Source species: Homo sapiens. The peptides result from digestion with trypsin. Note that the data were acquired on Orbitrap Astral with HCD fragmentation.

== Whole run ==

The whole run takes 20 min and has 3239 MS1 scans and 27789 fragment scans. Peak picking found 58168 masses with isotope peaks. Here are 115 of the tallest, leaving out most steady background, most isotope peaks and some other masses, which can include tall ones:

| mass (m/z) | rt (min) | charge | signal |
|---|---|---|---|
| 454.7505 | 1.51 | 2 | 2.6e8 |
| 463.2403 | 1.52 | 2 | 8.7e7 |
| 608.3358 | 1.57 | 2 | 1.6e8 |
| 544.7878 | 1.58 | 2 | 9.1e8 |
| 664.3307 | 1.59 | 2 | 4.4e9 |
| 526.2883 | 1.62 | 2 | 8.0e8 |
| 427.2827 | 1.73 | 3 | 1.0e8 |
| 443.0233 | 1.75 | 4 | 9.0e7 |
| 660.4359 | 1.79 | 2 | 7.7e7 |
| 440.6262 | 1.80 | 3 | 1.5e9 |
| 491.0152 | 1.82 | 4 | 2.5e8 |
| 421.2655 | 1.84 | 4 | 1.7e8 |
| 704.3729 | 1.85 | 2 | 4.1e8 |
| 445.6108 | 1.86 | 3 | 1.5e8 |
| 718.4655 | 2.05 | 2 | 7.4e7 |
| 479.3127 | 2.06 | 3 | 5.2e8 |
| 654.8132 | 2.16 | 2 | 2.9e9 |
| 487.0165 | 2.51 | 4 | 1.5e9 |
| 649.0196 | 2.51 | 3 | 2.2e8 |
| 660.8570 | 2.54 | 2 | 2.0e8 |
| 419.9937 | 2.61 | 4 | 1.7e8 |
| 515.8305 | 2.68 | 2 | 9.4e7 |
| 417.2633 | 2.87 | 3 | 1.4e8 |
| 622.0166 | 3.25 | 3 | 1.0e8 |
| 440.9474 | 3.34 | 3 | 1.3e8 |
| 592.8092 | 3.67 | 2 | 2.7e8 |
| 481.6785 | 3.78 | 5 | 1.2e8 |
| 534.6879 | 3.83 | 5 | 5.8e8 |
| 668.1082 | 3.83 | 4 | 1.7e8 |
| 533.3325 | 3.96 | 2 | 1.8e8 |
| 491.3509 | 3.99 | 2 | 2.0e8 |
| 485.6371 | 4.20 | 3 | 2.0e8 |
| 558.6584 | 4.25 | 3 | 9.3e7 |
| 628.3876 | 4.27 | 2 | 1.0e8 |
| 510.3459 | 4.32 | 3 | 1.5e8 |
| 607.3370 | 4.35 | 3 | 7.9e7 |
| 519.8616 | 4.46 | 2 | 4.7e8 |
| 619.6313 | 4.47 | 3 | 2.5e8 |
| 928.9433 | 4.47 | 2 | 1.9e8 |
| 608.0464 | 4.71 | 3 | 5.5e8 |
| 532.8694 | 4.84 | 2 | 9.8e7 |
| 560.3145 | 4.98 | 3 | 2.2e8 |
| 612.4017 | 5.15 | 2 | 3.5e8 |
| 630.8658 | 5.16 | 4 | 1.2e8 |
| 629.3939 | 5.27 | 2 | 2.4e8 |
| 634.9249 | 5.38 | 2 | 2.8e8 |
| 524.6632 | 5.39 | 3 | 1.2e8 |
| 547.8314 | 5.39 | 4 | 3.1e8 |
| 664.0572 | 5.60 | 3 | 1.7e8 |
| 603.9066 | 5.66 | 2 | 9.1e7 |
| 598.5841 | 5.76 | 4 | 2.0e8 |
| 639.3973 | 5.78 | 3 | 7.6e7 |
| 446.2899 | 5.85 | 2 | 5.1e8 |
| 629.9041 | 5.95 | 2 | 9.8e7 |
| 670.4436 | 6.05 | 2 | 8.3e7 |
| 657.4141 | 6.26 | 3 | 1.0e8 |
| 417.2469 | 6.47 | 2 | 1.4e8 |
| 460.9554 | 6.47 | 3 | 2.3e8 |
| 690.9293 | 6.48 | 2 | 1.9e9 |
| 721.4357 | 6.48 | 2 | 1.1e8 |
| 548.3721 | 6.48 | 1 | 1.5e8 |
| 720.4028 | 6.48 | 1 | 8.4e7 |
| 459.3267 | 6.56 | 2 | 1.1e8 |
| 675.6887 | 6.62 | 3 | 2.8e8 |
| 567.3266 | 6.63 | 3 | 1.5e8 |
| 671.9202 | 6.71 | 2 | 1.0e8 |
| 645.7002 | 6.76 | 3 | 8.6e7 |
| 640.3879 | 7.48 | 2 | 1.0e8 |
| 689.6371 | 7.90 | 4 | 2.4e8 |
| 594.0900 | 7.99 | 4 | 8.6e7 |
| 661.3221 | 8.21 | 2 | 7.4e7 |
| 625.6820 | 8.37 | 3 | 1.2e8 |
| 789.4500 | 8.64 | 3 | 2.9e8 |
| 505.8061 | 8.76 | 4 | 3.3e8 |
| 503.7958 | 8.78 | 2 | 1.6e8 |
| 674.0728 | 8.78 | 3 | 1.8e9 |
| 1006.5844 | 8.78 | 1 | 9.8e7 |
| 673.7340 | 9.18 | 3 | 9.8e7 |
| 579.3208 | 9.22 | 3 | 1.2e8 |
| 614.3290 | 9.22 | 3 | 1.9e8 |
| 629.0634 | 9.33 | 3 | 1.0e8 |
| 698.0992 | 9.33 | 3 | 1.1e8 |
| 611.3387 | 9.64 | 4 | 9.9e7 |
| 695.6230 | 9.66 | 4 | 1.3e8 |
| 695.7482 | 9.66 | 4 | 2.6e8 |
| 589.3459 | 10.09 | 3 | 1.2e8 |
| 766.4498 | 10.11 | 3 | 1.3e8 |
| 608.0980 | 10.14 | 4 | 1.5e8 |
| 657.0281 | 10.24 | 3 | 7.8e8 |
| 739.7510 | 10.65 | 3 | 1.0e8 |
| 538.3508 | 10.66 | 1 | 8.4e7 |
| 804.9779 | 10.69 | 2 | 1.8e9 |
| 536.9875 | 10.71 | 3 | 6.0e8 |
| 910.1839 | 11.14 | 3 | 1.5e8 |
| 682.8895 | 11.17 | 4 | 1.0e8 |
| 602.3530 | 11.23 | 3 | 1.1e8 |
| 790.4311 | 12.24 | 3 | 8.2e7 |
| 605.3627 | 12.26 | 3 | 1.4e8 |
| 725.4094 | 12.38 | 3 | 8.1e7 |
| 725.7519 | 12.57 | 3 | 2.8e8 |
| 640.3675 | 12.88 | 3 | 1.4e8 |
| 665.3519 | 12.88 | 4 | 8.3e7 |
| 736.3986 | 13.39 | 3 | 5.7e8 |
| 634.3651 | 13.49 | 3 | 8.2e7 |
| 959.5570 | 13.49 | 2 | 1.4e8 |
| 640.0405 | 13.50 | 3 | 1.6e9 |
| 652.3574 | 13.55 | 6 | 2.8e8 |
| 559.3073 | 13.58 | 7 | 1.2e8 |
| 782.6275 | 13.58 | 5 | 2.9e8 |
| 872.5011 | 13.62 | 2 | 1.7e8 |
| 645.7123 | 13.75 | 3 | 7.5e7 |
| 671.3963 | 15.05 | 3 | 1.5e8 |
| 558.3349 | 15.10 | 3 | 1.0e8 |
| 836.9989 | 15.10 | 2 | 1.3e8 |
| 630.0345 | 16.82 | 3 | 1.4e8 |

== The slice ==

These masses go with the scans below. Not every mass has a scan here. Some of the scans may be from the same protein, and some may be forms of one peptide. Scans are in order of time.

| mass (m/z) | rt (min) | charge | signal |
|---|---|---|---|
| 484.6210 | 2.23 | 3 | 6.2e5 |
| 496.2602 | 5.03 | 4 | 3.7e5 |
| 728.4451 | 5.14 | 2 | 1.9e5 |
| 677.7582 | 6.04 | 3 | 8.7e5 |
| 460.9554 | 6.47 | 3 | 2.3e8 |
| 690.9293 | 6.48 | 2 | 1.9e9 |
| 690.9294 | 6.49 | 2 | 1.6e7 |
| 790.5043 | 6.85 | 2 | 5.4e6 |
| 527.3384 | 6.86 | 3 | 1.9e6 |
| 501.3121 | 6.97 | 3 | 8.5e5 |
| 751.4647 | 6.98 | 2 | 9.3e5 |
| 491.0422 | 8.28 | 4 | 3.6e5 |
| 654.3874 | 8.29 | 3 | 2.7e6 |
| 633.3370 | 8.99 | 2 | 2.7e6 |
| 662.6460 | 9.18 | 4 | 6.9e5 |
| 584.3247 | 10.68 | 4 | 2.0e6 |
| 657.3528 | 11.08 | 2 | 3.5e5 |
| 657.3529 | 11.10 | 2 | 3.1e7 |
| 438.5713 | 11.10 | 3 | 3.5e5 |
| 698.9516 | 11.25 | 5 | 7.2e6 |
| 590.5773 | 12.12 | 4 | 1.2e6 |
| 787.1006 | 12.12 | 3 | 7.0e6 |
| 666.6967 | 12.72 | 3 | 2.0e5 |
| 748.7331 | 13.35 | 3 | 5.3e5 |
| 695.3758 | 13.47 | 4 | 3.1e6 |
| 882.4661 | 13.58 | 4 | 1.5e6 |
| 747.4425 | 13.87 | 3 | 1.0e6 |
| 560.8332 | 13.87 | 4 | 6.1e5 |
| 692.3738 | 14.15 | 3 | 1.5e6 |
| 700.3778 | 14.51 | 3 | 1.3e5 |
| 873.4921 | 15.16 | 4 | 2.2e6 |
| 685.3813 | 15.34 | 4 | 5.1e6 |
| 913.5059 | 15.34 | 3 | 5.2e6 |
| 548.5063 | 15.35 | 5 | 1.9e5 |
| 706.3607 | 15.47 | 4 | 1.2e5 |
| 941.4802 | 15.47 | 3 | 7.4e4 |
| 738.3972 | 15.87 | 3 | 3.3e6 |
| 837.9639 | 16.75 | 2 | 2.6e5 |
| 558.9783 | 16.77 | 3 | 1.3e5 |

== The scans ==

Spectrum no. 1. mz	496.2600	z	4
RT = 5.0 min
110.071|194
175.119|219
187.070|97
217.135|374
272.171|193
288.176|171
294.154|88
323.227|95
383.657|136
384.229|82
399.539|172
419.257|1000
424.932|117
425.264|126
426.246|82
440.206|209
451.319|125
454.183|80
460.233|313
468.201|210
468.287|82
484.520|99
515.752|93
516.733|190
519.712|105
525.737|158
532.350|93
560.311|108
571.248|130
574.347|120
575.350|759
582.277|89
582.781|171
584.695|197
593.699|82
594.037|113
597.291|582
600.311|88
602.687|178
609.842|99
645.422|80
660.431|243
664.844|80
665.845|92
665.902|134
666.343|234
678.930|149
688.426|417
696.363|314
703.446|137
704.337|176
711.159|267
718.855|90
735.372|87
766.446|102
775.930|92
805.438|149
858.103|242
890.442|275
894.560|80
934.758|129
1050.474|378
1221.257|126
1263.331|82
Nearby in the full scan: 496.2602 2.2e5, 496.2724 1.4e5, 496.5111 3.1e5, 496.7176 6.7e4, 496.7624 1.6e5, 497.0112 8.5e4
Annotated peaks:
| m/z | ion |
|---|---|
| 175.119 | y(1) |
| 272.171 | y(2) |
| 460.233 | y(4) |
| 597.291 | y(5) |
| 696.363 | y(6) |
| 890.442 | y(8) |
| 1050.474 | y(9) |
| 525.737 | y(9)++ |
| 582.277 | y(10)++ |
| 704.337 | y(12)++ |
| 419.257 | b(1) |
| 575.350 | b(3) |
| 688.426 | b(4) |
| 660.431 | a(4) |
| 294.154 | internal GHV |
| 454.183 | internal C[+57.0215]GHV |
| 468.201 | internal IC[+57.0215]GH |
| 110.071 | immonium H |
Likeliest peptide: [+304.2071]-NVGLMIC[+57.0215]GHVHMGPR
Certainty: near certain, 99%
Source protein: Solute carrier family 12 member 2 (SLC12A2, P55011)

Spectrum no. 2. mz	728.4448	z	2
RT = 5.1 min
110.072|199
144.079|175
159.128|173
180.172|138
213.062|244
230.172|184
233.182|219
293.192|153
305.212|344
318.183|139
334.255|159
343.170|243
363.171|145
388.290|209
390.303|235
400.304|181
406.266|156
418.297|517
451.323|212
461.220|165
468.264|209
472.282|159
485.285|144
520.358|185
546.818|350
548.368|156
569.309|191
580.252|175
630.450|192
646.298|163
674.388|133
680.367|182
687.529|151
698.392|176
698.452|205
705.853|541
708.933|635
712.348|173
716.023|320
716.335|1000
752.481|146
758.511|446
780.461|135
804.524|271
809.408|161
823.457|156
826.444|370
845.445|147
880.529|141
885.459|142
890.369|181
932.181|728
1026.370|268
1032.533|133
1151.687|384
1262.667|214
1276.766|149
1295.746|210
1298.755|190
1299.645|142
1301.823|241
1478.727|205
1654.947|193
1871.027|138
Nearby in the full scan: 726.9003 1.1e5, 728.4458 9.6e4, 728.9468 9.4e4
Annotated peaks:
| m/z | ion |
|---|---|
| 451.323 | y(1) |
| 698.392 | y(3) |
| 826.444 | y(4) |
| 418.297 | b(1) |
| 630.450 | b(3) |
| 758.511 | b(4) |
| 680.367 | y(3)-H2O |
| 809.408 | y(4)-NH3 |
| 390.303 | a(1) |
| 305.212 | intact tag |
Likeliest peptide: [+304.2071]-IVIQC[+57.0215]SK[+304.2071]
Certainty: very likely, 90%
Source protein: VPS35 endosomal protein-sorting factor-like (VPS35L, Q7Z3J2)

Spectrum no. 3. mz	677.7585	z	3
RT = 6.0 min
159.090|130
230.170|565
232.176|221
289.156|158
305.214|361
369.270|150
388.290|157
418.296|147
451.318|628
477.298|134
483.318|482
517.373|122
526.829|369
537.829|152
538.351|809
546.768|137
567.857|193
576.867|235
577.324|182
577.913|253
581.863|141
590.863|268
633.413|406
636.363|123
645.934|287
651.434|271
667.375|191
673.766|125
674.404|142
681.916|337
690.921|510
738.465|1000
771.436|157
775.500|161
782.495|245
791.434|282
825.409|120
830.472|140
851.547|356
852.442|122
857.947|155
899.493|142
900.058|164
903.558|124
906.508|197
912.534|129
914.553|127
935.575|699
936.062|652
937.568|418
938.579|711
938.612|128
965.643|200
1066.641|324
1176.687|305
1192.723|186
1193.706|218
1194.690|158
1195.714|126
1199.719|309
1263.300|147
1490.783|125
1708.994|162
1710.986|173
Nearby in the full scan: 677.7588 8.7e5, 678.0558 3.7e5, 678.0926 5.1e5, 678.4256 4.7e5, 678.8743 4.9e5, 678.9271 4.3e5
Annotated peaks:
| m/z | ion |
|---|---|
| 451.318 | y(1) |
| 538.351 | y(2) |
| 651.434 | y(3) |
| 738.465 | y(4) |
| 851.547 | y(5) |
| 1066.641 | y(7) |
| 965.643 | b(3) |
| 483.318 | b(3)++ |
| 526.829 | b(4)++ |
| 590.863 | b(5)++ |
| 690.921 | b(7)++ |
| 581.863 | b(5)-H2O++ |
| 681.916 | b(7)-H2O++ |
| 305.214 | intact tag |
Likeliest peptide: [+304.2071]-K[+304.2071]LDSQISLSK[+304.2071]
Certainty: near certain, 98%
Source protein: LysM and putative peptidoglycan-binding domain-containing protein 1 (LYSMD1, Q96S90)

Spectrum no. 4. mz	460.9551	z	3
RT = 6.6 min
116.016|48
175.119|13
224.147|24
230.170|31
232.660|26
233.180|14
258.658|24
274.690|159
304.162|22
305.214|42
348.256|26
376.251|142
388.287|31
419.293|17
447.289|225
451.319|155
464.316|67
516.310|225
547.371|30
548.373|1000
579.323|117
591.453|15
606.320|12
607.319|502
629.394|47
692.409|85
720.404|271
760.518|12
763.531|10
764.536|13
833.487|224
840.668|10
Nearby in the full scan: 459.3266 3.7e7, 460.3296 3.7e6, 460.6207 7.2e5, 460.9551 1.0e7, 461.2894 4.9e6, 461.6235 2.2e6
Annotated peaks:
| m/z | ion |
|---|---|
| 451.319 | y(1) |
| 548.373 | y(2) |
| 274.690 | y(2)++ |
| 376.251 | b(1) |
| 447.289 | b(2) |
| 607.319 | b(3) |
| 720.404 | b(4) |
| 833.487 | b(5) |
| 348.256 | a(1) |
| 419.293 | a(2) |
| 579.323 | a(3) |
| 692.409 | a(4) |
| 305.214 | intact tag |
Likeliest peptide: [+304.2071]-AAC[+57.0215]LLPK[+304.2071]
Certainty: near certain, 99%
Source protein: Albumin (ALB, P02768)

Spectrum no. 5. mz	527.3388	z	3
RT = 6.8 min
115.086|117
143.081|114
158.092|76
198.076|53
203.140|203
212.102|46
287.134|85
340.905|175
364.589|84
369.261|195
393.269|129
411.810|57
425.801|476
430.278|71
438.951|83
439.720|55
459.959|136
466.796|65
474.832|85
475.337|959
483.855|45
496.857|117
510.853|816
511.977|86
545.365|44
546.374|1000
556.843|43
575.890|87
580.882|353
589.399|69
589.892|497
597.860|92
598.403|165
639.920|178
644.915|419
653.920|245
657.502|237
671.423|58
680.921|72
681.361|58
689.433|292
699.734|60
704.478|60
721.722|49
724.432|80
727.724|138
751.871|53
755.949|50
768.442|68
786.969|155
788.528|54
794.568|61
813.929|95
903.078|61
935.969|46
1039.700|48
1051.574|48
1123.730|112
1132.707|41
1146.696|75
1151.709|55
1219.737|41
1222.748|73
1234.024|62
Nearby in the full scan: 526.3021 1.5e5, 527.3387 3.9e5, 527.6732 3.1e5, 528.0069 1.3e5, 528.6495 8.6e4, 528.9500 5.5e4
Annotated peaks:
| m/z | ion |
|---|---|
| 203.140 | y(2) |
| 369.261 | b(1)++ |
| 425.801 | b(2)++ |
| 475.337 | b(3)++ |
| 510.853 | b(4)++ |
| 546.374 | b(5)++ |
| 589.892 | b(6)++ |
| 653.920 | b(7)++ |
| 689.433 | b(8)++ |
| 580.882 | b(6)-H2O++ |
| 644.915 | b(7)-H2O++ |
| 680.921 | b(8)-NH3++ |
| 115.086 | internal AA-CO |
| 143.081 | internal AA |
| 287.134 | internal ASQ |
Likeliest peptide: [+304.2071]-K[+304.2071]LVAASQAAL
Certainty: near certain, 99%
Source protein: Albumin (ALB, P02768)

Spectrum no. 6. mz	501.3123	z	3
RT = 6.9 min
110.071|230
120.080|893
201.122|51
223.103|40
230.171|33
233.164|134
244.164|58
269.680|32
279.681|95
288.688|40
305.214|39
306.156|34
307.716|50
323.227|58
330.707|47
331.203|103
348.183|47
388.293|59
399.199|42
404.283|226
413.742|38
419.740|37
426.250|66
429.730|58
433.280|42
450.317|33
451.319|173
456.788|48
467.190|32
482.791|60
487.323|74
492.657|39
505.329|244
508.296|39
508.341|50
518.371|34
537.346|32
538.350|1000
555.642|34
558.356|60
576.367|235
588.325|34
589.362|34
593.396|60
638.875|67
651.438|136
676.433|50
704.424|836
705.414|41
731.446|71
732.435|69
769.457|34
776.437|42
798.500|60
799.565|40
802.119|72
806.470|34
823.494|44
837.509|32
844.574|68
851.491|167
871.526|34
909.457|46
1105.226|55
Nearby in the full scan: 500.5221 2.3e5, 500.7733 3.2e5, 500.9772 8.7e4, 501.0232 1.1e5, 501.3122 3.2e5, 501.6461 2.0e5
Annotated peaks:
| m/z | ion |
|---|---|
| 451.319 | y(1) |
| 538.350 | y(2) |
| 269.680 | y(2)++ |
| 651.438 | y(3) |
| 798.500 | y(4) |
| 404.283 | b(1) |
| 505.329 | b(2) |
| 576.367 | b(3) |
| 704.424 | b(4) |
| 851.491 | b(5) |
| 487.323 | b(2)-H2O |
| 558.356 | b(3)-H2O |
| 676.433 | a(4) |
| 823.494 | a(5) |
| 201.122 | internal IS |
| 120.080 | immonium F |
| 305.214 | intact tag |
Likeliest peptide: [+304.2071]-VTAQFISK[+304.2071]
Certainty: near certain, 99%
Source protein: Sorting nexin-15 (SNX15, Q9NRS6)

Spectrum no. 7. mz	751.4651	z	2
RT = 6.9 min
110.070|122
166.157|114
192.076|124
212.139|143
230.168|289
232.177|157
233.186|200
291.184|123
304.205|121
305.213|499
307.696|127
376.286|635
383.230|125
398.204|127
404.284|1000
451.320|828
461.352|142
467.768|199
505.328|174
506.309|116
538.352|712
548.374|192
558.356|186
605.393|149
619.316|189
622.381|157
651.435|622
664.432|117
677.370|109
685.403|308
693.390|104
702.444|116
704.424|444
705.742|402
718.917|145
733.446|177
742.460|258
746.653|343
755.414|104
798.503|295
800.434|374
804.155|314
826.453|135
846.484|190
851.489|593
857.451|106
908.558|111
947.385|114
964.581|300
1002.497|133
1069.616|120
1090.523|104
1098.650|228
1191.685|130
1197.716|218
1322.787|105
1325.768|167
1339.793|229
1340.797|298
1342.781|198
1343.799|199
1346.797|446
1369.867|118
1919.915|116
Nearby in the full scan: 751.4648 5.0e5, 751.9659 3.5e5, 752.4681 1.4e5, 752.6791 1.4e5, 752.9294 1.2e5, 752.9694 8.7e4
Same neutral mass as scan 6, in a different charge state and at about the same time. Shared peaks include that scan's b(1), b(2), b(4), b(5), y(1), y(2), y(3) and y(4).
Annotated peaks:
| m/z | ion |
|---|---|
| 451.320 | y(1) |
| 538.352 | y(2) |
| 651.435 | y(3) |
| 798.503 | y(4) |
| 1098.650 | y(7) |
| 404.284 | b(1) |
| 505.328 | b(2) |
| 704.424 | b(4) |
| 851.489 | b(5) |
| 964.581 | b(6) |
| 908.558 | y(5)-H2O |
| 558.356 | b(3)-H2O |
| 376.286 | a(1) |
| 548.374 | a(3) |
| 742.460 | parent-H2O++ |
| 305.213 | intact tag |
Likeliest peptide: [+304.2071]-VTAQFISK[+304.2071]
Certainty: near certain, 99%
Source protein: Sorting nexin-15 (SNX15, Q9NRS6)

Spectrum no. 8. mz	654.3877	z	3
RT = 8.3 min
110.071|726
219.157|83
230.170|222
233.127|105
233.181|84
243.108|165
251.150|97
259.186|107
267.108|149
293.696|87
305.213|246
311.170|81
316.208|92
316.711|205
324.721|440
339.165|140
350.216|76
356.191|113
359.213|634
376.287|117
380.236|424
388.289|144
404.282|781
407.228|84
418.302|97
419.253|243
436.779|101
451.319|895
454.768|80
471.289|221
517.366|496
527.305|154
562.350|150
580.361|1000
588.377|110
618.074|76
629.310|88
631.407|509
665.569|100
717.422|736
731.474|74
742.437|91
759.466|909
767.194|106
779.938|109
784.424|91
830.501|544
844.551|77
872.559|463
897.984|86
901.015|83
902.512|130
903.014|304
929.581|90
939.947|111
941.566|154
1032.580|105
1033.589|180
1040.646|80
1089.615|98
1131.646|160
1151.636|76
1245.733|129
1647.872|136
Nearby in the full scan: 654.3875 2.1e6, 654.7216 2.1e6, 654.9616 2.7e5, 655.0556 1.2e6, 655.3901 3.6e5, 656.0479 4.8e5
Annotated peaks:
| m/z | ion |
|---|---|
| 451.319 | y(1) |
| 580.361 | y(2) |
| 717.422 | y(3) |
| 359.213 | y(3)++ |
| 830.501 | y(4) |
| 404.282 | b(1) |
| 517.366 | b(2) |
| 631.407 | b(3) |
| 759.466 | b(4) |
| 1032.580 | b(6) |
| 1131.646 | b(7) |
| 562.350 | y(2)-H2O |
| 742.437 | b(4)-NH3 |
| 376.287 | a(1) |
| 731.474 | a(4) |
| 243.108 | internal NQ |
| 251.150 | internal LH |
| 267.108 | internal HE |
| 350.216 | internal VLH |
| 356.191 | internal LNQ |
| 110.071 | immonium H |
| 305.213 | intact tag |
Likeliest peptide: [+304.2071]-VLNQLC[+57.0215]VLHEK[+304.2071]
Certainty: near certain, 99%
Source protein: Albumin (ALB, P02768)

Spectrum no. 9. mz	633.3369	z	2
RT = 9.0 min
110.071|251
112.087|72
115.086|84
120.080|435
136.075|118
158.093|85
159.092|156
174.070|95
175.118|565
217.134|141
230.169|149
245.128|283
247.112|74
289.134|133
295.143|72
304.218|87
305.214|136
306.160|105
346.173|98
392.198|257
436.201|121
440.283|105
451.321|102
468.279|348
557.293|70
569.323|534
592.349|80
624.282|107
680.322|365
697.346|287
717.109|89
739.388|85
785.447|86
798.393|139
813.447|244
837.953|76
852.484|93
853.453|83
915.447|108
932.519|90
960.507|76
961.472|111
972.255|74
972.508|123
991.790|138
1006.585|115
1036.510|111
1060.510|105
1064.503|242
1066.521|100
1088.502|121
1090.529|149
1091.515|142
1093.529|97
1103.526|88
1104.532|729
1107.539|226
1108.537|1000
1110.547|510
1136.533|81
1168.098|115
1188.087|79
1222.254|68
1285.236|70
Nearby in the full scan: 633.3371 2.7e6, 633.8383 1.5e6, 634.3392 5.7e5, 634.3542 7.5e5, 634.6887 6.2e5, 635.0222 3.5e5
Annotated peaks:
| m/z | ion |
|---|---|
| 175.118 | y(1) |
| 306.160 | y(2) |
| 697.346 | y(5) |
| 798.393 | y(6) |
| 468.279 | b(1) |
| 569.323 | b(2) |
| 813.447 | b(4) |
| 960.507 | b(5) |
| 158.093 | y(1)-NH3 |
| 289.134 | y(2)-NH3 |
| 436.201 | y(3)-NH3 |
| 680.322 | y(5)-NH3 |
| 440.283 | a(1) |
| 785.447 | a(4) |
| 932.519 | a(5) |
| 346.173 | internal TPF |
| 392.198 | internal PFF |
| 112.087 | immonium R-NH3 |
| 120.080 | immonium F |
| 136.075 | immonium Y |
| 305.214 | intact tag |
Likeliest peptide: [+304.2071]-YTPFFMR
Certainty: very likely, 95%
Source protein: Serine--tRNA ligase, cytoplasmic (SARS1, P49591)

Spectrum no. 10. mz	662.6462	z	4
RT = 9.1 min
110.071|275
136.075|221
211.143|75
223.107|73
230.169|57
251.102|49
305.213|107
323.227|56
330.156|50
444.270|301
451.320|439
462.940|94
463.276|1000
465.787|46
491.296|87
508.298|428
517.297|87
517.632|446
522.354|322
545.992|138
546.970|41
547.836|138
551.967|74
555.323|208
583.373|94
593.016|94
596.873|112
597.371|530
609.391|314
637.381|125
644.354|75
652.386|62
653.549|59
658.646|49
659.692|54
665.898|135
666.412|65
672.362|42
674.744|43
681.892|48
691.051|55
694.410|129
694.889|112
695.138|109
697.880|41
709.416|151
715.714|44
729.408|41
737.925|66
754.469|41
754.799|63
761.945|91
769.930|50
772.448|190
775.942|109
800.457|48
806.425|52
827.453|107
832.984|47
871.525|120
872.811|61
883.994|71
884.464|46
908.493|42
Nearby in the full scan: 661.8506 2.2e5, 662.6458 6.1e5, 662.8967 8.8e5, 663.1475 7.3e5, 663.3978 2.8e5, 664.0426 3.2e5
Annotated peaks:
| m/z | ion |
|---|---|
| 451.320 | y(1) |
| 522.354 | y(2) |
| 609.391 | y(3) |
| 772.448 | y(4) |
| 871.525 | y(5) |
| 491.296 | b(3)++ |
| 547.836 | b(4)++ |
| 597.371 | b(5)++ |
| 665.898 | b(6)++ |
| 444.270 | b(6)+++ |
| 694.410 | b(7)++ |
| 463.276 | b(7)+++ |
| 775.942 | b(8)++ |
| 517.632 | b(8)+++ |
| 555.323 | b(9)+++ |
| 593.016 | b(10)+++ |
| 709.416 | b(13)+++ |
| 223.107 | internal YS-CO |
| 251.102 | internal YS |
| 110.071 | immonium H |
| 136.075 | immonium Y |
| 305.213 | intact tag |
Likeliest peptide: [+304.2071]-K[+304.2071]DELVHGYILVYSAK[+304.2071]
Certainty: near certain, 99%
Source protein: Rho GTPase-activating protein 5 (ARHGAP5, Q13017)

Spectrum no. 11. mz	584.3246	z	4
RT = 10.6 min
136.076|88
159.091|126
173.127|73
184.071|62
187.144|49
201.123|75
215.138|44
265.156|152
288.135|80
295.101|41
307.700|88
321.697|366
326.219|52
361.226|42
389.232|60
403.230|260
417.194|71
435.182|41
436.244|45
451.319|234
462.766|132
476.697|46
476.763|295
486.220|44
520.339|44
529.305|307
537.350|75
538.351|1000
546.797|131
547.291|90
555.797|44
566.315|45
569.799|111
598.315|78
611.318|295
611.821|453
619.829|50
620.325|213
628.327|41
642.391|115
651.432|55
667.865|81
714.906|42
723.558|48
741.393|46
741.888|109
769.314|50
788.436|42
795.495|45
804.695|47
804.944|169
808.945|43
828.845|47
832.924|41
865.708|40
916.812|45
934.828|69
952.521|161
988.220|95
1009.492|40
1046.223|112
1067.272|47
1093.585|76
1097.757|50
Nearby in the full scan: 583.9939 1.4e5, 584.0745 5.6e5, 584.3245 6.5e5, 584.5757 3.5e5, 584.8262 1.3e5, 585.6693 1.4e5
Annotated peaks:
| m/z | ion |
|---|---|
| 451.319 | y(1) |
| 538.351 | y(2) |
| 651.432 | y(3) |
| 326.219 | y(3)++ |
| 795.495 | y(5) |
| 529.305 | b(2) |
| 265.156 | b(2)++ |
| 642.391 | b(3) |
| 321.697 | b(3)++ |
| 403.230 | b(4)++ |
| 952.521 | b(5) |
| 476.763 | b(5)++ |
| 569.799 | b(6)++ |
| 620.325 | b(7)++ |
| 741.393 | b(9)++ |
| 520.339 | y(2)-H2O |
| 361.226 | y(4)-NH3++ |
| 611.318 | b(7)-H2O++ |
| 667.865 | b(8)-H2O++ |
| 832.924 | b(12)-H2O++ |
| 173.127 | internal SL-CO |
| 187.144 | internal TL-CO |
| 201.123 | internal SL |
| 215.138 | internal TL |
| 288.135 | internal WT |
| 136.076 | immonium Y |
| 159.091 | immonium W |
| 611.821 | b(7)-H2O++ M+1 |
Likeliest peptide: [+304.2071]-SHIYFWTLEGGSLSK[+304.2071] via the M+1 peak
Certainty: near certain, 99%
Source protein: Echinoderm microtubule-associated protein-like 2 (EML2, O95834)

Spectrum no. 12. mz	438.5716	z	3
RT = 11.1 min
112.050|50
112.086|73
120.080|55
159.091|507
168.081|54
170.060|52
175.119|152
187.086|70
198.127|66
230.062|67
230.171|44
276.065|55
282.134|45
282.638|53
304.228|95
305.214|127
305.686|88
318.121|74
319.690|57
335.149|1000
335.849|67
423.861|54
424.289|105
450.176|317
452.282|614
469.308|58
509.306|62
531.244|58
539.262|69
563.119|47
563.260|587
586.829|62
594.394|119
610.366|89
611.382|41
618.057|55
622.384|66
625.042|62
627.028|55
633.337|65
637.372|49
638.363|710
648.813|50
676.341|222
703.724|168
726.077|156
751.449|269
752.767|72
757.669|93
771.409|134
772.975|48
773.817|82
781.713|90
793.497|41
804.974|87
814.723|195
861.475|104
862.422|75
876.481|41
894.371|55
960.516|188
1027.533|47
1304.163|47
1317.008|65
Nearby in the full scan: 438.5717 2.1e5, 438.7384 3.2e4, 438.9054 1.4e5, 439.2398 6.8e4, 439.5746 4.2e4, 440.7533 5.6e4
Annotated peaks:
| m/z | ion |
|---|---|
| 175.119 | y(1) |
| 335.149 | y(2) |
| 168.081 | y(2)++ |
| 450.176 | y(3) |
| 563.260 | y(4) |
| 282.134 | y(4)++ |
| 676.341 | y(5) |
| 862.422 | y(6) |
| 452.282 | b(1) |
| 638.363 | b(2) |
| 751.449 | b(3) |
| 318.121 | y(2)-NH3 |
| 424.289 | a(1) |
| 610.366 | a(2) |
| 276.065 | internal DC[+57.0215] |
| 112.086 | immonium R-NH3 |
| 120.080 | immonium F |
| 159.091 | immonium W |
| 305.214 | intact tag |
Likeliest peptide: [+304.2071]-FWLIDC[+57.0215]R
Certainty: near certain, 99%
Source protein: Ankyrin-2 (ANK2, Q01484)

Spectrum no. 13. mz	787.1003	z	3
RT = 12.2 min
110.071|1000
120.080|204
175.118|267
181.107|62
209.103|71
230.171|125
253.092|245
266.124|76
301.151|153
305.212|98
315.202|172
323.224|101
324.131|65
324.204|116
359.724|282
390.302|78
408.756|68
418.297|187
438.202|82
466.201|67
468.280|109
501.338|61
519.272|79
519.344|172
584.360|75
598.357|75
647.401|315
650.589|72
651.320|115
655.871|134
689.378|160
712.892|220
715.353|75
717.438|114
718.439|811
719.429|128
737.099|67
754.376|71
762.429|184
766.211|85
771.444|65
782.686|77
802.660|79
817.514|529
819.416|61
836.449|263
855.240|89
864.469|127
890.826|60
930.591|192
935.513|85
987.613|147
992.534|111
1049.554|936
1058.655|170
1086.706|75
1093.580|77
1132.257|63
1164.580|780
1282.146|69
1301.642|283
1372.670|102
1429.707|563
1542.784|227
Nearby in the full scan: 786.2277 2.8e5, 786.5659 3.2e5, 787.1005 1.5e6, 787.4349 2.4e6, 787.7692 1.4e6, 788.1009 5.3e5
Annotated peaks:
| m/z | ion |
|---|---|
| 175.118 | y(1) |
| 519.272 | y(4) |
| 689.378 | y(6) |
| 836.449 | y(7) |
| 935.513 | y(8) |
| 992.534 | y(9) |
| 1049.554 | y(10) |
| 1164.580 | y(11) |
| 1301.642 | y(12) |
| 651.320 | y(12)++ |
| 1372.670 | y(13) |
| 1429.707 | y(14) |
| 715.353 | y(14)++ |
| 1542.784 | y(15) |
| 418.297 | b(1) |
| 519.344 | b(2) |
| 647.401 | b(3) |
| 718.439 | b(4) |
| 817.514 | b(5) |
| 930.591 | b(6) |
| 987.613 | b(7) |
| 1058.655 | b(8) |
| 598.357 | b(9)++ |
| 655.871 | b(10)++ |
| 712.892 | b(12)++ |
| 762.429 | b(13)++ |
| 864.469 | b(15)++ |
| 819.416 | y(7)-NH3 |
| 501.338 | b(2)-H2O |
| 390.302 | a(1) |
| 181.107 | internal AH-CO |
| 209.103 | internal AH |
| 253.092 | internal HD |
| 266.124 | internal GAH |
| 301.151 | internal TQA |
| 324.131 | internal AHD |
| 110.071 | immonium H |
| 120.080 | immonium F |
| 305.212 | intact tag |
Likeliest peptide: [+304.2071]-ITQAVLGAHDGGVFGLC[+57.0215]ALR
Certainty: near certain, 99%
Source protein: Echinoderm microtubule-associated protein-like 2 (EML2, O95834)

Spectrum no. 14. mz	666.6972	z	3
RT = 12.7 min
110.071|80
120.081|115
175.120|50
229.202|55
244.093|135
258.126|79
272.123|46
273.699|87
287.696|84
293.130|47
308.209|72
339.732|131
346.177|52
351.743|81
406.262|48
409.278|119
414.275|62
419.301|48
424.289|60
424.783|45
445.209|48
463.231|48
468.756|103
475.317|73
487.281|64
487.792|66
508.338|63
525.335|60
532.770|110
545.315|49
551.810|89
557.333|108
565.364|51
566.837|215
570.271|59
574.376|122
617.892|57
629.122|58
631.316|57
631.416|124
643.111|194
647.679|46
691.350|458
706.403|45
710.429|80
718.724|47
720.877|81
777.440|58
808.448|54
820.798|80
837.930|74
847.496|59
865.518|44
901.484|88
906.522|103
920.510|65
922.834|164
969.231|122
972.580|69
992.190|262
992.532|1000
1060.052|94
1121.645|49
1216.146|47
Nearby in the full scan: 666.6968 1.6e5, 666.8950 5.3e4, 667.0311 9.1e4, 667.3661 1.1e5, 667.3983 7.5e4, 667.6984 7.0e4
Annotated peaks: none made
Likeliest peptide: no confident match

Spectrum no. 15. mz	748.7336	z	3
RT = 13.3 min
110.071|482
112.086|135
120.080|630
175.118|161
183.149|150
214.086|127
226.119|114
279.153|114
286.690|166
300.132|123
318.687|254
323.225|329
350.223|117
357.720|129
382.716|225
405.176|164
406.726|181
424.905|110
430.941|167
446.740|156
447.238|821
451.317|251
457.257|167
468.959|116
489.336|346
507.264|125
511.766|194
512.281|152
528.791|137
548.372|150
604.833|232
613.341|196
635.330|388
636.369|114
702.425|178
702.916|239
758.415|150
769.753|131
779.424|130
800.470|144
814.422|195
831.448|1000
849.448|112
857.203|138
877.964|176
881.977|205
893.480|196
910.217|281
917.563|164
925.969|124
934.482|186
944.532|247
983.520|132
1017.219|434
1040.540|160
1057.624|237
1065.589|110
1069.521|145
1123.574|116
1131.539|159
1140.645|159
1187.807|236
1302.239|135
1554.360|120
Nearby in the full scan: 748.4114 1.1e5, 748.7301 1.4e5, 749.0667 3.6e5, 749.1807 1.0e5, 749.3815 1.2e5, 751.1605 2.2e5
Annotated peaks:
| m/z | ion |
|---|---|
| 175.118 | y(1) |
| 507.264 | y(4) |
| 635.330 | y(6) |
| 831.448 | y(8) |
| 944.532 | y(9) |
| 1057.624 | y(10) |
| 489.336 | b(2) |
| 636.369 | b(3) |
| 893.480 | b(5) |
| 1040.540 | b(6) |
| 814.422 | y(8)-NH3 |
| 1123.574 | b(7)-CH4SO |
| 405.176 | internal QEF |
| 112.086 | immonium R-NH3 |
| 120.080 | immonium F |
Likeliest peptide: [+304.2071]-LAM[+15.9949]QEFM[+15.9949]ILPVGAANFR
Certainty: near certain, 99%
Source protein: Alpha-enolase (ENO1, P06733)

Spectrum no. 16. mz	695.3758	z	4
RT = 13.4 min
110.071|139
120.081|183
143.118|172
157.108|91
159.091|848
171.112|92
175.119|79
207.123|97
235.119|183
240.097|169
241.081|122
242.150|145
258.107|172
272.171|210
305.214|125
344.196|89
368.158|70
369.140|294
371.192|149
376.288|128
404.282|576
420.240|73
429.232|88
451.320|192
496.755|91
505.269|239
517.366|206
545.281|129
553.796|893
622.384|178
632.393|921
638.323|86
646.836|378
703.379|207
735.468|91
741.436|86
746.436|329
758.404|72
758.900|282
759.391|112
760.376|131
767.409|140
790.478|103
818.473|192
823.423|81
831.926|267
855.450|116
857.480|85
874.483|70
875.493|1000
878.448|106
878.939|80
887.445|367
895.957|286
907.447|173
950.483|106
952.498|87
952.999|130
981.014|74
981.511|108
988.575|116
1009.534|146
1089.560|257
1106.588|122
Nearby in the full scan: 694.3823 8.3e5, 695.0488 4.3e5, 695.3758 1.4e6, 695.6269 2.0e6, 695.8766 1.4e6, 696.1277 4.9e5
Annotated peaks:
| m/z | ion |
|---|---|
| 175.119 | y(1) |
| 272.171 | y(2) |
| 741.436 | y(6) |
| 1009.534 | y(8) |
| 505.269 | y(8)++ |
| 1106.588 | y(9) |
| 553.796 | y(9)++ |
| 646.836 | y(10)++ |
| 703.379 | y(11)++ |
| 767.409 | y(12)++ |
| 831.926 | y(13)++ |
| 895.957 | y(14)++ |
| 952.498 | y(15)++ |
| 981.014 | y(16)++ |
| 404.282 | b(1) |
| 517.366 | b(2) |
| 632.393 | b(3) |
| 818.473 | b(4) |
| 875.493 | b(5) |
| 988.575 | b(6) |
| 157.108 | y(1)-H2O |
| 855.450 | y(7)-NH3 |
| 496.755 | y(8)-NH3++ |
| 1089.560 | y(9)-NH3 |
| 545.281 | y(9)-NH3++ |
| 638.323 | y(10)-NH3++ |
| 758.404 | y(12)-H2O++ |
| 758.900 | y(12)-NH3++ |
| 823.423 | y(13)-NH3++ |
| 887.445 | y(14)-NH3++ |
| 857.480 | b(5)-H2O |
| 376.288 | a(1) |
| 790.478 | a(4) |
| 143.118 | internal GL-CO |
| 171.112 | internal GL |
| 207.123 | internal PH-CO |
| 235.119 | internal PH |
| 240.097 | internal QE-H2O |
| 242.150 | internal LQ |
| 258.107 | internal QE |
| 371.192 | internal LQE |
| 110.071 | immonium H |
| 159.091 | immonium W |
| 305.214 | intact tag |
| 952.999 | y(15)++ M+1 |
| 981.511 | y(16)++ M+1 |
Likeliest peptide: [+304.2071]-VLDWGLQEQLWPHMEALRPR
Certainty: near certain, 99%
Source protein: Inositol-3-phosphate synthase 1 (ISYNA1, Q9NPH2)

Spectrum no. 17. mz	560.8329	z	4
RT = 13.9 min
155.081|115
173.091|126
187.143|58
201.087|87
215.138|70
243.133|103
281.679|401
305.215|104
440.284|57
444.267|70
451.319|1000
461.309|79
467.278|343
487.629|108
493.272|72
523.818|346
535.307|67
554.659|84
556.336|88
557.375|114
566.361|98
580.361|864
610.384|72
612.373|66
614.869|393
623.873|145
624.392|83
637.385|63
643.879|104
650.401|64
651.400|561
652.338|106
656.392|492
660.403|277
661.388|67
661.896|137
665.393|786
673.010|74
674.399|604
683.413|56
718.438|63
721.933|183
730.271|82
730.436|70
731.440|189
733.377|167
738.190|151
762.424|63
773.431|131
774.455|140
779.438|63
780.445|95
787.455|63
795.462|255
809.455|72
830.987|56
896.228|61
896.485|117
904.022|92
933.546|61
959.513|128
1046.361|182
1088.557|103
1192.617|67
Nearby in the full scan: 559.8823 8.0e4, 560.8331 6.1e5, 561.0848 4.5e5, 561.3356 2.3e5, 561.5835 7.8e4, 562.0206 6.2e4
Annotated peaks:
| m/z | ion |
|---|---|
| 451.319 | y(1) |
| 580.361 | y(2) |
| 651.400 | y(3) |
| 780.445 | y(4) |
| 461.309 | b(1) |
| 933.546 | b(5) |
| 467.278 | b(5)++ |
| 523.818 | b(6)++ |
| 623.873 | b(8)++ |
| 674.399 | b(9)++ |
| 795.462 | b(11)++ |
| 830.987 | b(12)++ |
| 281.679 | y(2)-H2O++ |
| 762.424 | y(4)-H2O |
| 557.375 | b(2)-NH3 |
| 614.869 | b(8)-H2O++ |
| 665.393 | b(9)-H2O++ |
| 721.933 | b(10)-H2O++ |
| 556.336 | parent-H2O++++ |
| 173.091 | internal EA-CO |
| 187.143 | internal TL-CO |
| 201.087 | internal EA |
| 215.138 | internal TL |
| 243.133 | internal LE |
| 305.215 | intact tag |
Likeliest peptide: [+304.2071]-RIPFDLLSTLEAEK[+304.2071]
Certainty: near certain, 99%
Source protein: Rho GTPase-activating protein 5 (ARHGAP5, Q13017)

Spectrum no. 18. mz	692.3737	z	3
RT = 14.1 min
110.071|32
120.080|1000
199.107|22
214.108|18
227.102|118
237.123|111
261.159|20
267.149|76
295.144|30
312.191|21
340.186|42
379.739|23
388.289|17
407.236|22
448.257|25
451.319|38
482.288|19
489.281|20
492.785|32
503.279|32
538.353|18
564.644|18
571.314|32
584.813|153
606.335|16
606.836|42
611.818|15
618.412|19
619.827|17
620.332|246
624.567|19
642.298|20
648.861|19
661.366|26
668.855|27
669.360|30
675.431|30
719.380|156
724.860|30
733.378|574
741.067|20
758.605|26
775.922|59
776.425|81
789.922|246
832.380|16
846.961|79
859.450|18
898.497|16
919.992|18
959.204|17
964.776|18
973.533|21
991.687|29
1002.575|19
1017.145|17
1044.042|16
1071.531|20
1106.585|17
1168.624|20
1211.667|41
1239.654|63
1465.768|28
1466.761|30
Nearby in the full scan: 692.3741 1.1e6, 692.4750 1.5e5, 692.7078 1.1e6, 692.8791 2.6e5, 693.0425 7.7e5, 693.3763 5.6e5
Annotated peaks:
| m/z | ion |
|---|---|
| 237.123 | y(2) |
| 503.279 | b(5)++ |
| 1168.624 | b(6) |
| 584.813 | b(6)++ |
| 1239.654 | b(7) |
| 620.332 | b(7)++ |
| 668.855 | b(8)++ |
| 1465.768 | b(9) |
| 733.378 | b(9)++ |
| 789.922 | b(10)++ |
| 919.992 | b(12)++ |
| 611.818 | b(7)-NH3++ |
| 724.860 | b(9)-NH3++ |
| 1211.667 | a(7) |
| 199.107 | internal PE-CO |
| 227.102 | internal PE |
| 261.159 | internal LF |
| 267.149 | internal FF-CO |
| 295.144 | internal FF |
| 340.186 | internal PEL |
| 110.071 | immonium H |
| 120.080 | immonium F |
| 669.360 | b(8)++ M+1 |
| 1466.761 | b(9) M+1 |
Likeliest peptide: [+304.2071]-RHPYFYAPELLFFA
Certainty: near certain, 99%
Source protein: Albumin (ALB, P02768)

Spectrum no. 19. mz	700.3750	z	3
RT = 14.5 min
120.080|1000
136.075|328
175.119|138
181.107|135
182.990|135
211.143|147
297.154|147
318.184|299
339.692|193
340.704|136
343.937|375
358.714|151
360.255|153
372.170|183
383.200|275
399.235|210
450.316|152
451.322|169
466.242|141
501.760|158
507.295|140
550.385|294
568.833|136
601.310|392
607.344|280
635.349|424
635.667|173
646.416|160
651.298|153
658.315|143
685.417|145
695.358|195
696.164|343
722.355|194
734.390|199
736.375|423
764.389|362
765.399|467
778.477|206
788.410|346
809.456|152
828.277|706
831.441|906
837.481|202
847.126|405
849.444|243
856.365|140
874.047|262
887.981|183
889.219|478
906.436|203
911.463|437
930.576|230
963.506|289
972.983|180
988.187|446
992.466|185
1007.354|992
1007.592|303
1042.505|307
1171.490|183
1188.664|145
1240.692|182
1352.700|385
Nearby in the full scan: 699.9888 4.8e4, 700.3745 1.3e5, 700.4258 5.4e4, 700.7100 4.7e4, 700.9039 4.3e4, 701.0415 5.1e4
Annotated peaks:
| m/z | ion |
|---|---|
| 175.119 | y(1) |
| 734.390 | y(7) |
| 831.441 | y(8) |
| 1188.664 | y(11) |
| 507.295 | b(2) |
| 635.349 | b(3) |
| 764.389 | b(4) |
| 911.463 | b(5) |
| 1042.505 | b(6) |
| 788.410 | y(14)-NH3++ |
| 607.344 | a(3) |
| 120.080 | immonium F |
Likeliest peptide: [+304.2071]-AMQEFMILPVGAANFR
Certainty: near certain, 99%
Source protein: Alpha-enolase (ENO1, P06733)

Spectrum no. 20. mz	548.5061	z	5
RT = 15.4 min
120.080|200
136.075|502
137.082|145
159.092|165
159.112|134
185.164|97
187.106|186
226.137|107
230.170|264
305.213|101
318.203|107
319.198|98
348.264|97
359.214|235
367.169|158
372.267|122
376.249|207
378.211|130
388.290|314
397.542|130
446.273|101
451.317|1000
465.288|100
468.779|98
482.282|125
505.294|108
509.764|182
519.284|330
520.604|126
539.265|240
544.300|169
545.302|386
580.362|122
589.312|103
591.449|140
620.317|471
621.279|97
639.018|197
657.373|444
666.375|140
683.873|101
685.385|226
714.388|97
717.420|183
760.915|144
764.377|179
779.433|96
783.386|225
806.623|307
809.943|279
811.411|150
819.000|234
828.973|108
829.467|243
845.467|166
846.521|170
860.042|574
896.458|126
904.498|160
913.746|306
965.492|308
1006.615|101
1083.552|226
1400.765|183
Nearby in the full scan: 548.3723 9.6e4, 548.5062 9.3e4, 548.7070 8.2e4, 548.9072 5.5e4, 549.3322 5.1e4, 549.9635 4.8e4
Against scan 8, the neutral mass is about 777.35 Da heavier. Shared peaks include scan 8's y(1), y(2), y(3) and y(3)++.
Annotated peaks:
| m/z | ion |
|---|---|
| 451.317 | y(1) |
| 580.362 | y(2) |
| 717.420 | y(3) |
| 359.214 | y(3)++ |
| 465.288 | y(5)++ |
| 545.302 | y(6)++ |
| 779.433 | y(10)++ |
| 828.973 | y(11)++ |
| 376.249 | b(1) |
| 505.294 | b(2) |
| 620.317 | b(3) |
| 783.386 | b(4) |
| 896.458 | b(5) |
| 657.373 | y(8)-NH3++ |
| 714.388 | y(9)-NH3++ |
| 965.492 | b(6)-H2O |
| 136.075 | immonium Y |
| 305.213 | intact tag |
Likeliest peptide: [+304.2071]-AEDYLSVVLNQLC[+57.0215]VLHEK[+304.2071]
Certainty: near certain, 99%
Source protein: Albumin (ALB, P02768)

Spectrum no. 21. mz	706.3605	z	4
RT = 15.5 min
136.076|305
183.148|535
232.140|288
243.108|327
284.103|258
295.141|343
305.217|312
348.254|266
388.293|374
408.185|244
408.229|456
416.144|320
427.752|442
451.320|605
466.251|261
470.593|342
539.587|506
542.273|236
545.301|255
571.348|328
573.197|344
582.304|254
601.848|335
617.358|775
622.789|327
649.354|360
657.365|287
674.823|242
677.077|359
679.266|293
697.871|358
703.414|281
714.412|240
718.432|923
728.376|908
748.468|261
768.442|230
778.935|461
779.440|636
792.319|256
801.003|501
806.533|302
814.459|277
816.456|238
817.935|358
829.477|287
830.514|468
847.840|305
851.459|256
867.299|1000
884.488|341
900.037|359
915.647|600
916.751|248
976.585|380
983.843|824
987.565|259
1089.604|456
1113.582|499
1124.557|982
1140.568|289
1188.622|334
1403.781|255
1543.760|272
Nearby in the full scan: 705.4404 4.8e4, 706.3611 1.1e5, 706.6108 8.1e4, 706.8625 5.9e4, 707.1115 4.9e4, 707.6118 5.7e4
Against scan 20, the neutral mass is about 83.92 Da heavier. Shared peaks include that scan's y(1), y(6)++ and y(10)++. Shifted by that mass: that scan's b(4) to 867.299 (b(7) here).
Annotated peaks:
| m/z | ion |
|---|---|
| 451.320 | y(1) |
| 1089.604 | y(6) |
| 545.301 | y(6)++ |
| 601.848 | y(7)++ |
| 779.440 | y(10)++ |
| 867.299 | b(7) |
| 657.365 | y(8)-NH3++ |
| 136.076 | immonium Y |
| 305.217 | intact tag |
Likeliest peptide: MPC[+57.0215]AEDYLSVVLNQLC[+57.0215]VLHEK[+304.2071]
Certainty: very likely, 90%
Source protein: Albumin (ALB, P02768)

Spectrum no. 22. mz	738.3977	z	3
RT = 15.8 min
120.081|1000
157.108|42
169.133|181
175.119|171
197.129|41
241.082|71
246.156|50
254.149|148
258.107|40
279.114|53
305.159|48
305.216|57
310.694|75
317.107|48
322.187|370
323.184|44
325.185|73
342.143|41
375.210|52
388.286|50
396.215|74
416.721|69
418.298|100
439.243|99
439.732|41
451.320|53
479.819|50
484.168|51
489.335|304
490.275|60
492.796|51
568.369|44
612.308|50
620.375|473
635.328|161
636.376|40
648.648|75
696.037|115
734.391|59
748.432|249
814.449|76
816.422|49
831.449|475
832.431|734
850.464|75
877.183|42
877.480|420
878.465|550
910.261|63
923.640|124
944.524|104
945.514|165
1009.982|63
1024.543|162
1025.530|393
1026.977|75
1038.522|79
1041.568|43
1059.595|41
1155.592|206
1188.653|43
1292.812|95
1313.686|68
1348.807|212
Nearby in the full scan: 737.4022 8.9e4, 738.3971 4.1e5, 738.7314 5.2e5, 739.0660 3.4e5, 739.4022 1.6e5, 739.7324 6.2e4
Annotated peaks:
| m/z | ion |
|---|---|
| 175.119 | y(1) |
| 322.187 | y(2) |
| 832.431 | y(8) |
| 416.721 | y(8)++ |
| 945.514 | y(9) |
| 418.298 | b(1) |
| 489.335 | b(2) |
| 620.375 | b(3) |
| 748.432 | b(4) |
| 877.480 | b(5) |
| 1024.543 | b(6) |
| 1155.592 | b(7) |
| 157.108 | y(1)-H2O |
| 305.159 | y(2)-NH3 |
| 1041.568 | y(10)-NH3 |
| 169.133 | internal PV-CO |
| 197.129 | internal PV |
| 254.149 | internal PVG |
| 258.107 | internal QE |
| 279.114 | internal FM |
| 325.185 | internal PVGA |
| 120.081 | immonium F |
| 305.216 | intact tag |
Likeliest peptide: [+304.2071]-LAMQEFMILPVGAAN[+0.9840]FR
Certainty: long shot, 35%
Not ruled out: [+304.2071]-LAMQEFMILPVGAANFR via the M+1 peak, long shot, 5%
Source protein: Alpha-enolase (ENO1, P06733), if the peptide is right

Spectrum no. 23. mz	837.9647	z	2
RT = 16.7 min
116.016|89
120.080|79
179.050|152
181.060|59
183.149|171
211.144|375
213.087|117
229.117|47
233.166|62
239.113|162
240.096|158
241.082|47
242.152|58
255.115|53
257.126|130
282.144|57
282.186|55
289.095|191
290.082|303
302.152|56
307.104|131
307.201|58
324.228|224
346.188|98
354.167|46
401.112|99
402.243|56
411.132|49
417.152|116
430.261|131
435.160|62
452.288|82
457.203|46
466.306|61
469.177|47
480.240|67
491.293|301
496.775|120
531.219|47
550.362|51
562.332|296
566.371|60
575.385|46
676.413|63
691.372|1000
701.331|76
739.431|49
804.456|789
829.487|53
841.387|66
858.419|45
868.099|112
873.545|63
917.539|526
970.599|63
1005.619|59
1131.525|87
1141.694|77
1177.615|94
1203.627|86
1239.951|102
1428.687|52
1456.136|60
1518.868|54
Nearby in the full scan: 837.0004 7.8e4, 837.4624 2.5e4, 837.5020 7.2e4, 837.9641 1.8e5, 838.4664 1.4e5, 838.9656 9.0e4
Annotated peaks:
| m/z | ion |
|---|---|
| 179.050 | y(1) |
| 307.104 | y(2) |
| 435.160 | y(3) |
| 491.293 | b(1) |
| 562.332 | b(2) |
| 691.372 | b(3) |
| 804.456 | b(4) |
| 917.539 | b(5) |
| 289.095 | y(2)-H2O |
| 290.082 | y(2)-NH3 |
| 417.152 | y(3)-H2O |
| 531.219 | y(4)-NH3 |
| 183.149 | internal LP-CO |
| 211.144 | internal LP |
| 257.126 | internal QQ |
| 324.228 | internal LLP |
| 452.288 | internal PLLQ |
Likeliest peptide: [+304.2071]-WAELLPLLQQC[+57.0215]
Certainty: near certain, 99%
Source protein: Ribonuclease inhibitor (RNH1, P13489)

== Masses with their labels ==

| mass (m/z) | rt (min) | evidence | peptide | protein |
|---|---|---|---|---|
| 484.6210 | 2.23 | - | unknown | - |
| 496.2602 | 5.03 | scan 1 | [+304.2071]-NVGLMIC[+57.0215]GHVHMGPR | SLC12A2 |
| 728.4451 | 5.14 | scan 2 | [+304.2071]-IVIQC[+57.0215]SK[+304.2071] | VPS35L |
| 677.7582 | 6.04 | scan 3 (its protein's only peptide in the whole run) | [+304.2071]-K[+304.2071]LDSQISLSK[+304.2071] | LYSMD1 (rests on one peptide) |
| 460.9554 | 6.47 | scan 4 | [+304.2071]-AAC[+57.0215]LLPK[+304.2071] | ALB |
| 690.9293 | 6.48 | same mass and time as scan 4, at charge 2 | [+304.2071]-AAC[+57.0215]LLPK[+304.2071] | ALB |
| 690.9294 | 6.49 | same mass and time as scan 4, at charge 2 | [+304.2071]-AAC[+57.0215]LLPK[+304.2071] | ALB |
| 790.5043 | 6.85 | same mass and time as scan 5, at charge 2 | [+304.2071]-K[+304.2071]LVAASQAAL | ALB |
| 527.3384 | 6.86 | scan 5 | [+304.2071]-K[+304.2071]LVAASQAAL | ALB |
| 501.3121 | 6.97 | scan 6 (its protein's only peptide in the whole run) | [+304.2071]-VTAQFISK[+304.2071] | SNX15 (rests on one peptide) |
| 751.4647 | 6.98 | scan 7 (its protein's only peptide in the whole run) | [+304.2071]-VTAQFISK[+304.2071] | SNX15 (rests on one peptide) |
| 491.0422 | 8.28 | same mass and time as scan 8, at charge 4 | [+304.2071]-VLNQLC[+57.0215]VLHEK[+304.2071] | ALB |
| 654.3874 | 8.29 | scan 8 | [+304.2071]-VLNQLC[+57.0215]VLHEK[+304.2071] | ALB |
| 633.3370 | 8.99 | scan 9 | [+304.2071]-YTPFFMR | SARS1 |
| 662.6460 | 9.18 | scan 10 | [+304.2071]-K[+304.2071]DELVHGYILVYSAK[+304.2071] | ARHGAP5 |
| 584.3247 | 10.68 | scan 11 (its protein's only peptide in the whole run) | [+304.2071]-SHIYFWTLEGGSLSK[+304.2071] via the M+1 peak | EML2 (rests on one peptide) |
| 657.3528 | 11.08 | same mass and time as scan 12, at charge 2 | [+304.2071]-FWLIDC[+57.0215]R | ANK2 |
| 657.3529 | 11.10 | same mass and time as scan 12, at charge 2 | [+304.2071]-FWLIDC[+57.0215]R | ANK2 |
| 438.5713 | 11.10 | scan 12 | [+304.2071]-FWLIDC[+57.0215]R | ANK2 |
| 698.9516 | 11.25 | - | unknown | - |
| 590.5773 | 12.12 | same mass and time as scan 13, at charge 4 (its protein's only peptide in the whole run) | [+304.2071]-ITQAVLGAHDGGVFGLC[+57.0215]ALR | EML2 (rests on one peptide) |
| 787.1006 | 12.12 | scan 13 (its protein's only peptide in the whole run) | [+304.2071]-ITQAVLGAHDGGVFGLC[+57.0215]ALR | EML2 (rests on one peptide) |
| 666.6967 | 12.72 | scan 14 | unknown | - |
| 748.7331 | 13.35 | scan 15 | [+304.2071]-LAM[+15.9949]QEFM[+15.9949]ILPVGAANFR | ENO1 |
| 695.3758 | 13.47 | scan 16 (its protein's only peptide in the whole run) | [+304.2071]-VLDWGLQEQLWPHMEALRPR | ISYNA1 (rests on one peptide) |
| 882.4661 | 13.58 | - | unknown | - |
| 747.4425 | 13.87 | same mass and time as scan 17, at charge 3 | [+304.2071]-RIPFDLLSTLEAEK[+304.2071] | ARHGAP5 |
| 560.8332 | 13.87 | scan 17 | [+304.2071]-RIPFDLLSTLEAEK[+304.2071] | ARHGAP5 |
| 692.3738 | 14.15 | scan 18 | [+304.2071]-RHPYFYAPELLFFA | ALB |
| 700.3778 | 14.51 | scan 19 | [+304.2071]-AMQEFMILPVGAANFR | ENO1 |
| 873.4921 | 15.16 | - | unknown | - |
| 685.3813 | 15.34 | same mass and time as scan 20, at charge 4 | [+304.2071]-AEDYLSVVLNQLC[+57.0215]VLHEK[+304.2071] | ALB |
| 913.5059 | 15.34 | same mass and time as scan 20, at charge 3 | [+304.2071]-AEDYLSVVLNQLC[+57.0215]VLHEK[+304.2071] | ALB |
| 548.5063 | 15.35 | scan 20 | [+304.2071]-AEDYLSVVLNQLC[+57.0215]VLHEK[+304.2071] | ALB |
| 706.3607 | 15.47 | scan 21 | MPC[+57.0215]AEDYLSVVLNQLC[+57.0215]VLHEK[+304.2071] | ALB |
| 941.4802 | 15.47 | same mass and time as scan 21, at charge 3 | MPC[+57.0215]AEDYLSVVLNQLC[+57.0215]VLHEK[+304.2071] | ALB |
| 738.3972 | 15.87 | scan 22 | [+304.2071]-LAMQEFMILPVGAAN[+0.9840]FR (only a guess) | ENO1, if the peptide is right |
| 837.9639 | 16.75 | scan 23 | [+304.2071]-WAELLPLLQQC[+57.0215] | RNH1 |
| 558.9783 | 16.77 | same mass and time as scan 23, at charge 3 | [+304.2071]-WAELLPLLQQC[+57.0215] | RNH1 |

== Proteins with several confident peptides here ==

- Scans 4, 5, 8, 18, 20 and 21: 6 peptides of Albumin (ALB, P02768). These scans cover residues 169-182, 199-205, 470-490 and 598-607 of its 609 residues.
- Scans 10 and 17: 2 peptides of Rho GTPase-activating protein 5 (ARHGAP5, Q13017). These scans cover residues 399-412 and 844-858 of its 1502 residues.
- Scans 11 and 13: 2 peptides of Echinoderm microtubule-associated protein-like 2 (EML2, O95834). These scans cover residues 227-241 and 285-304 of its 649 residues.
- Scans 15 and 19: 2 peptides of Alpha-enolase (ENO1, P06733). These scans cover residues 163-179 of its 434 residues. Scan 22 may belong here too.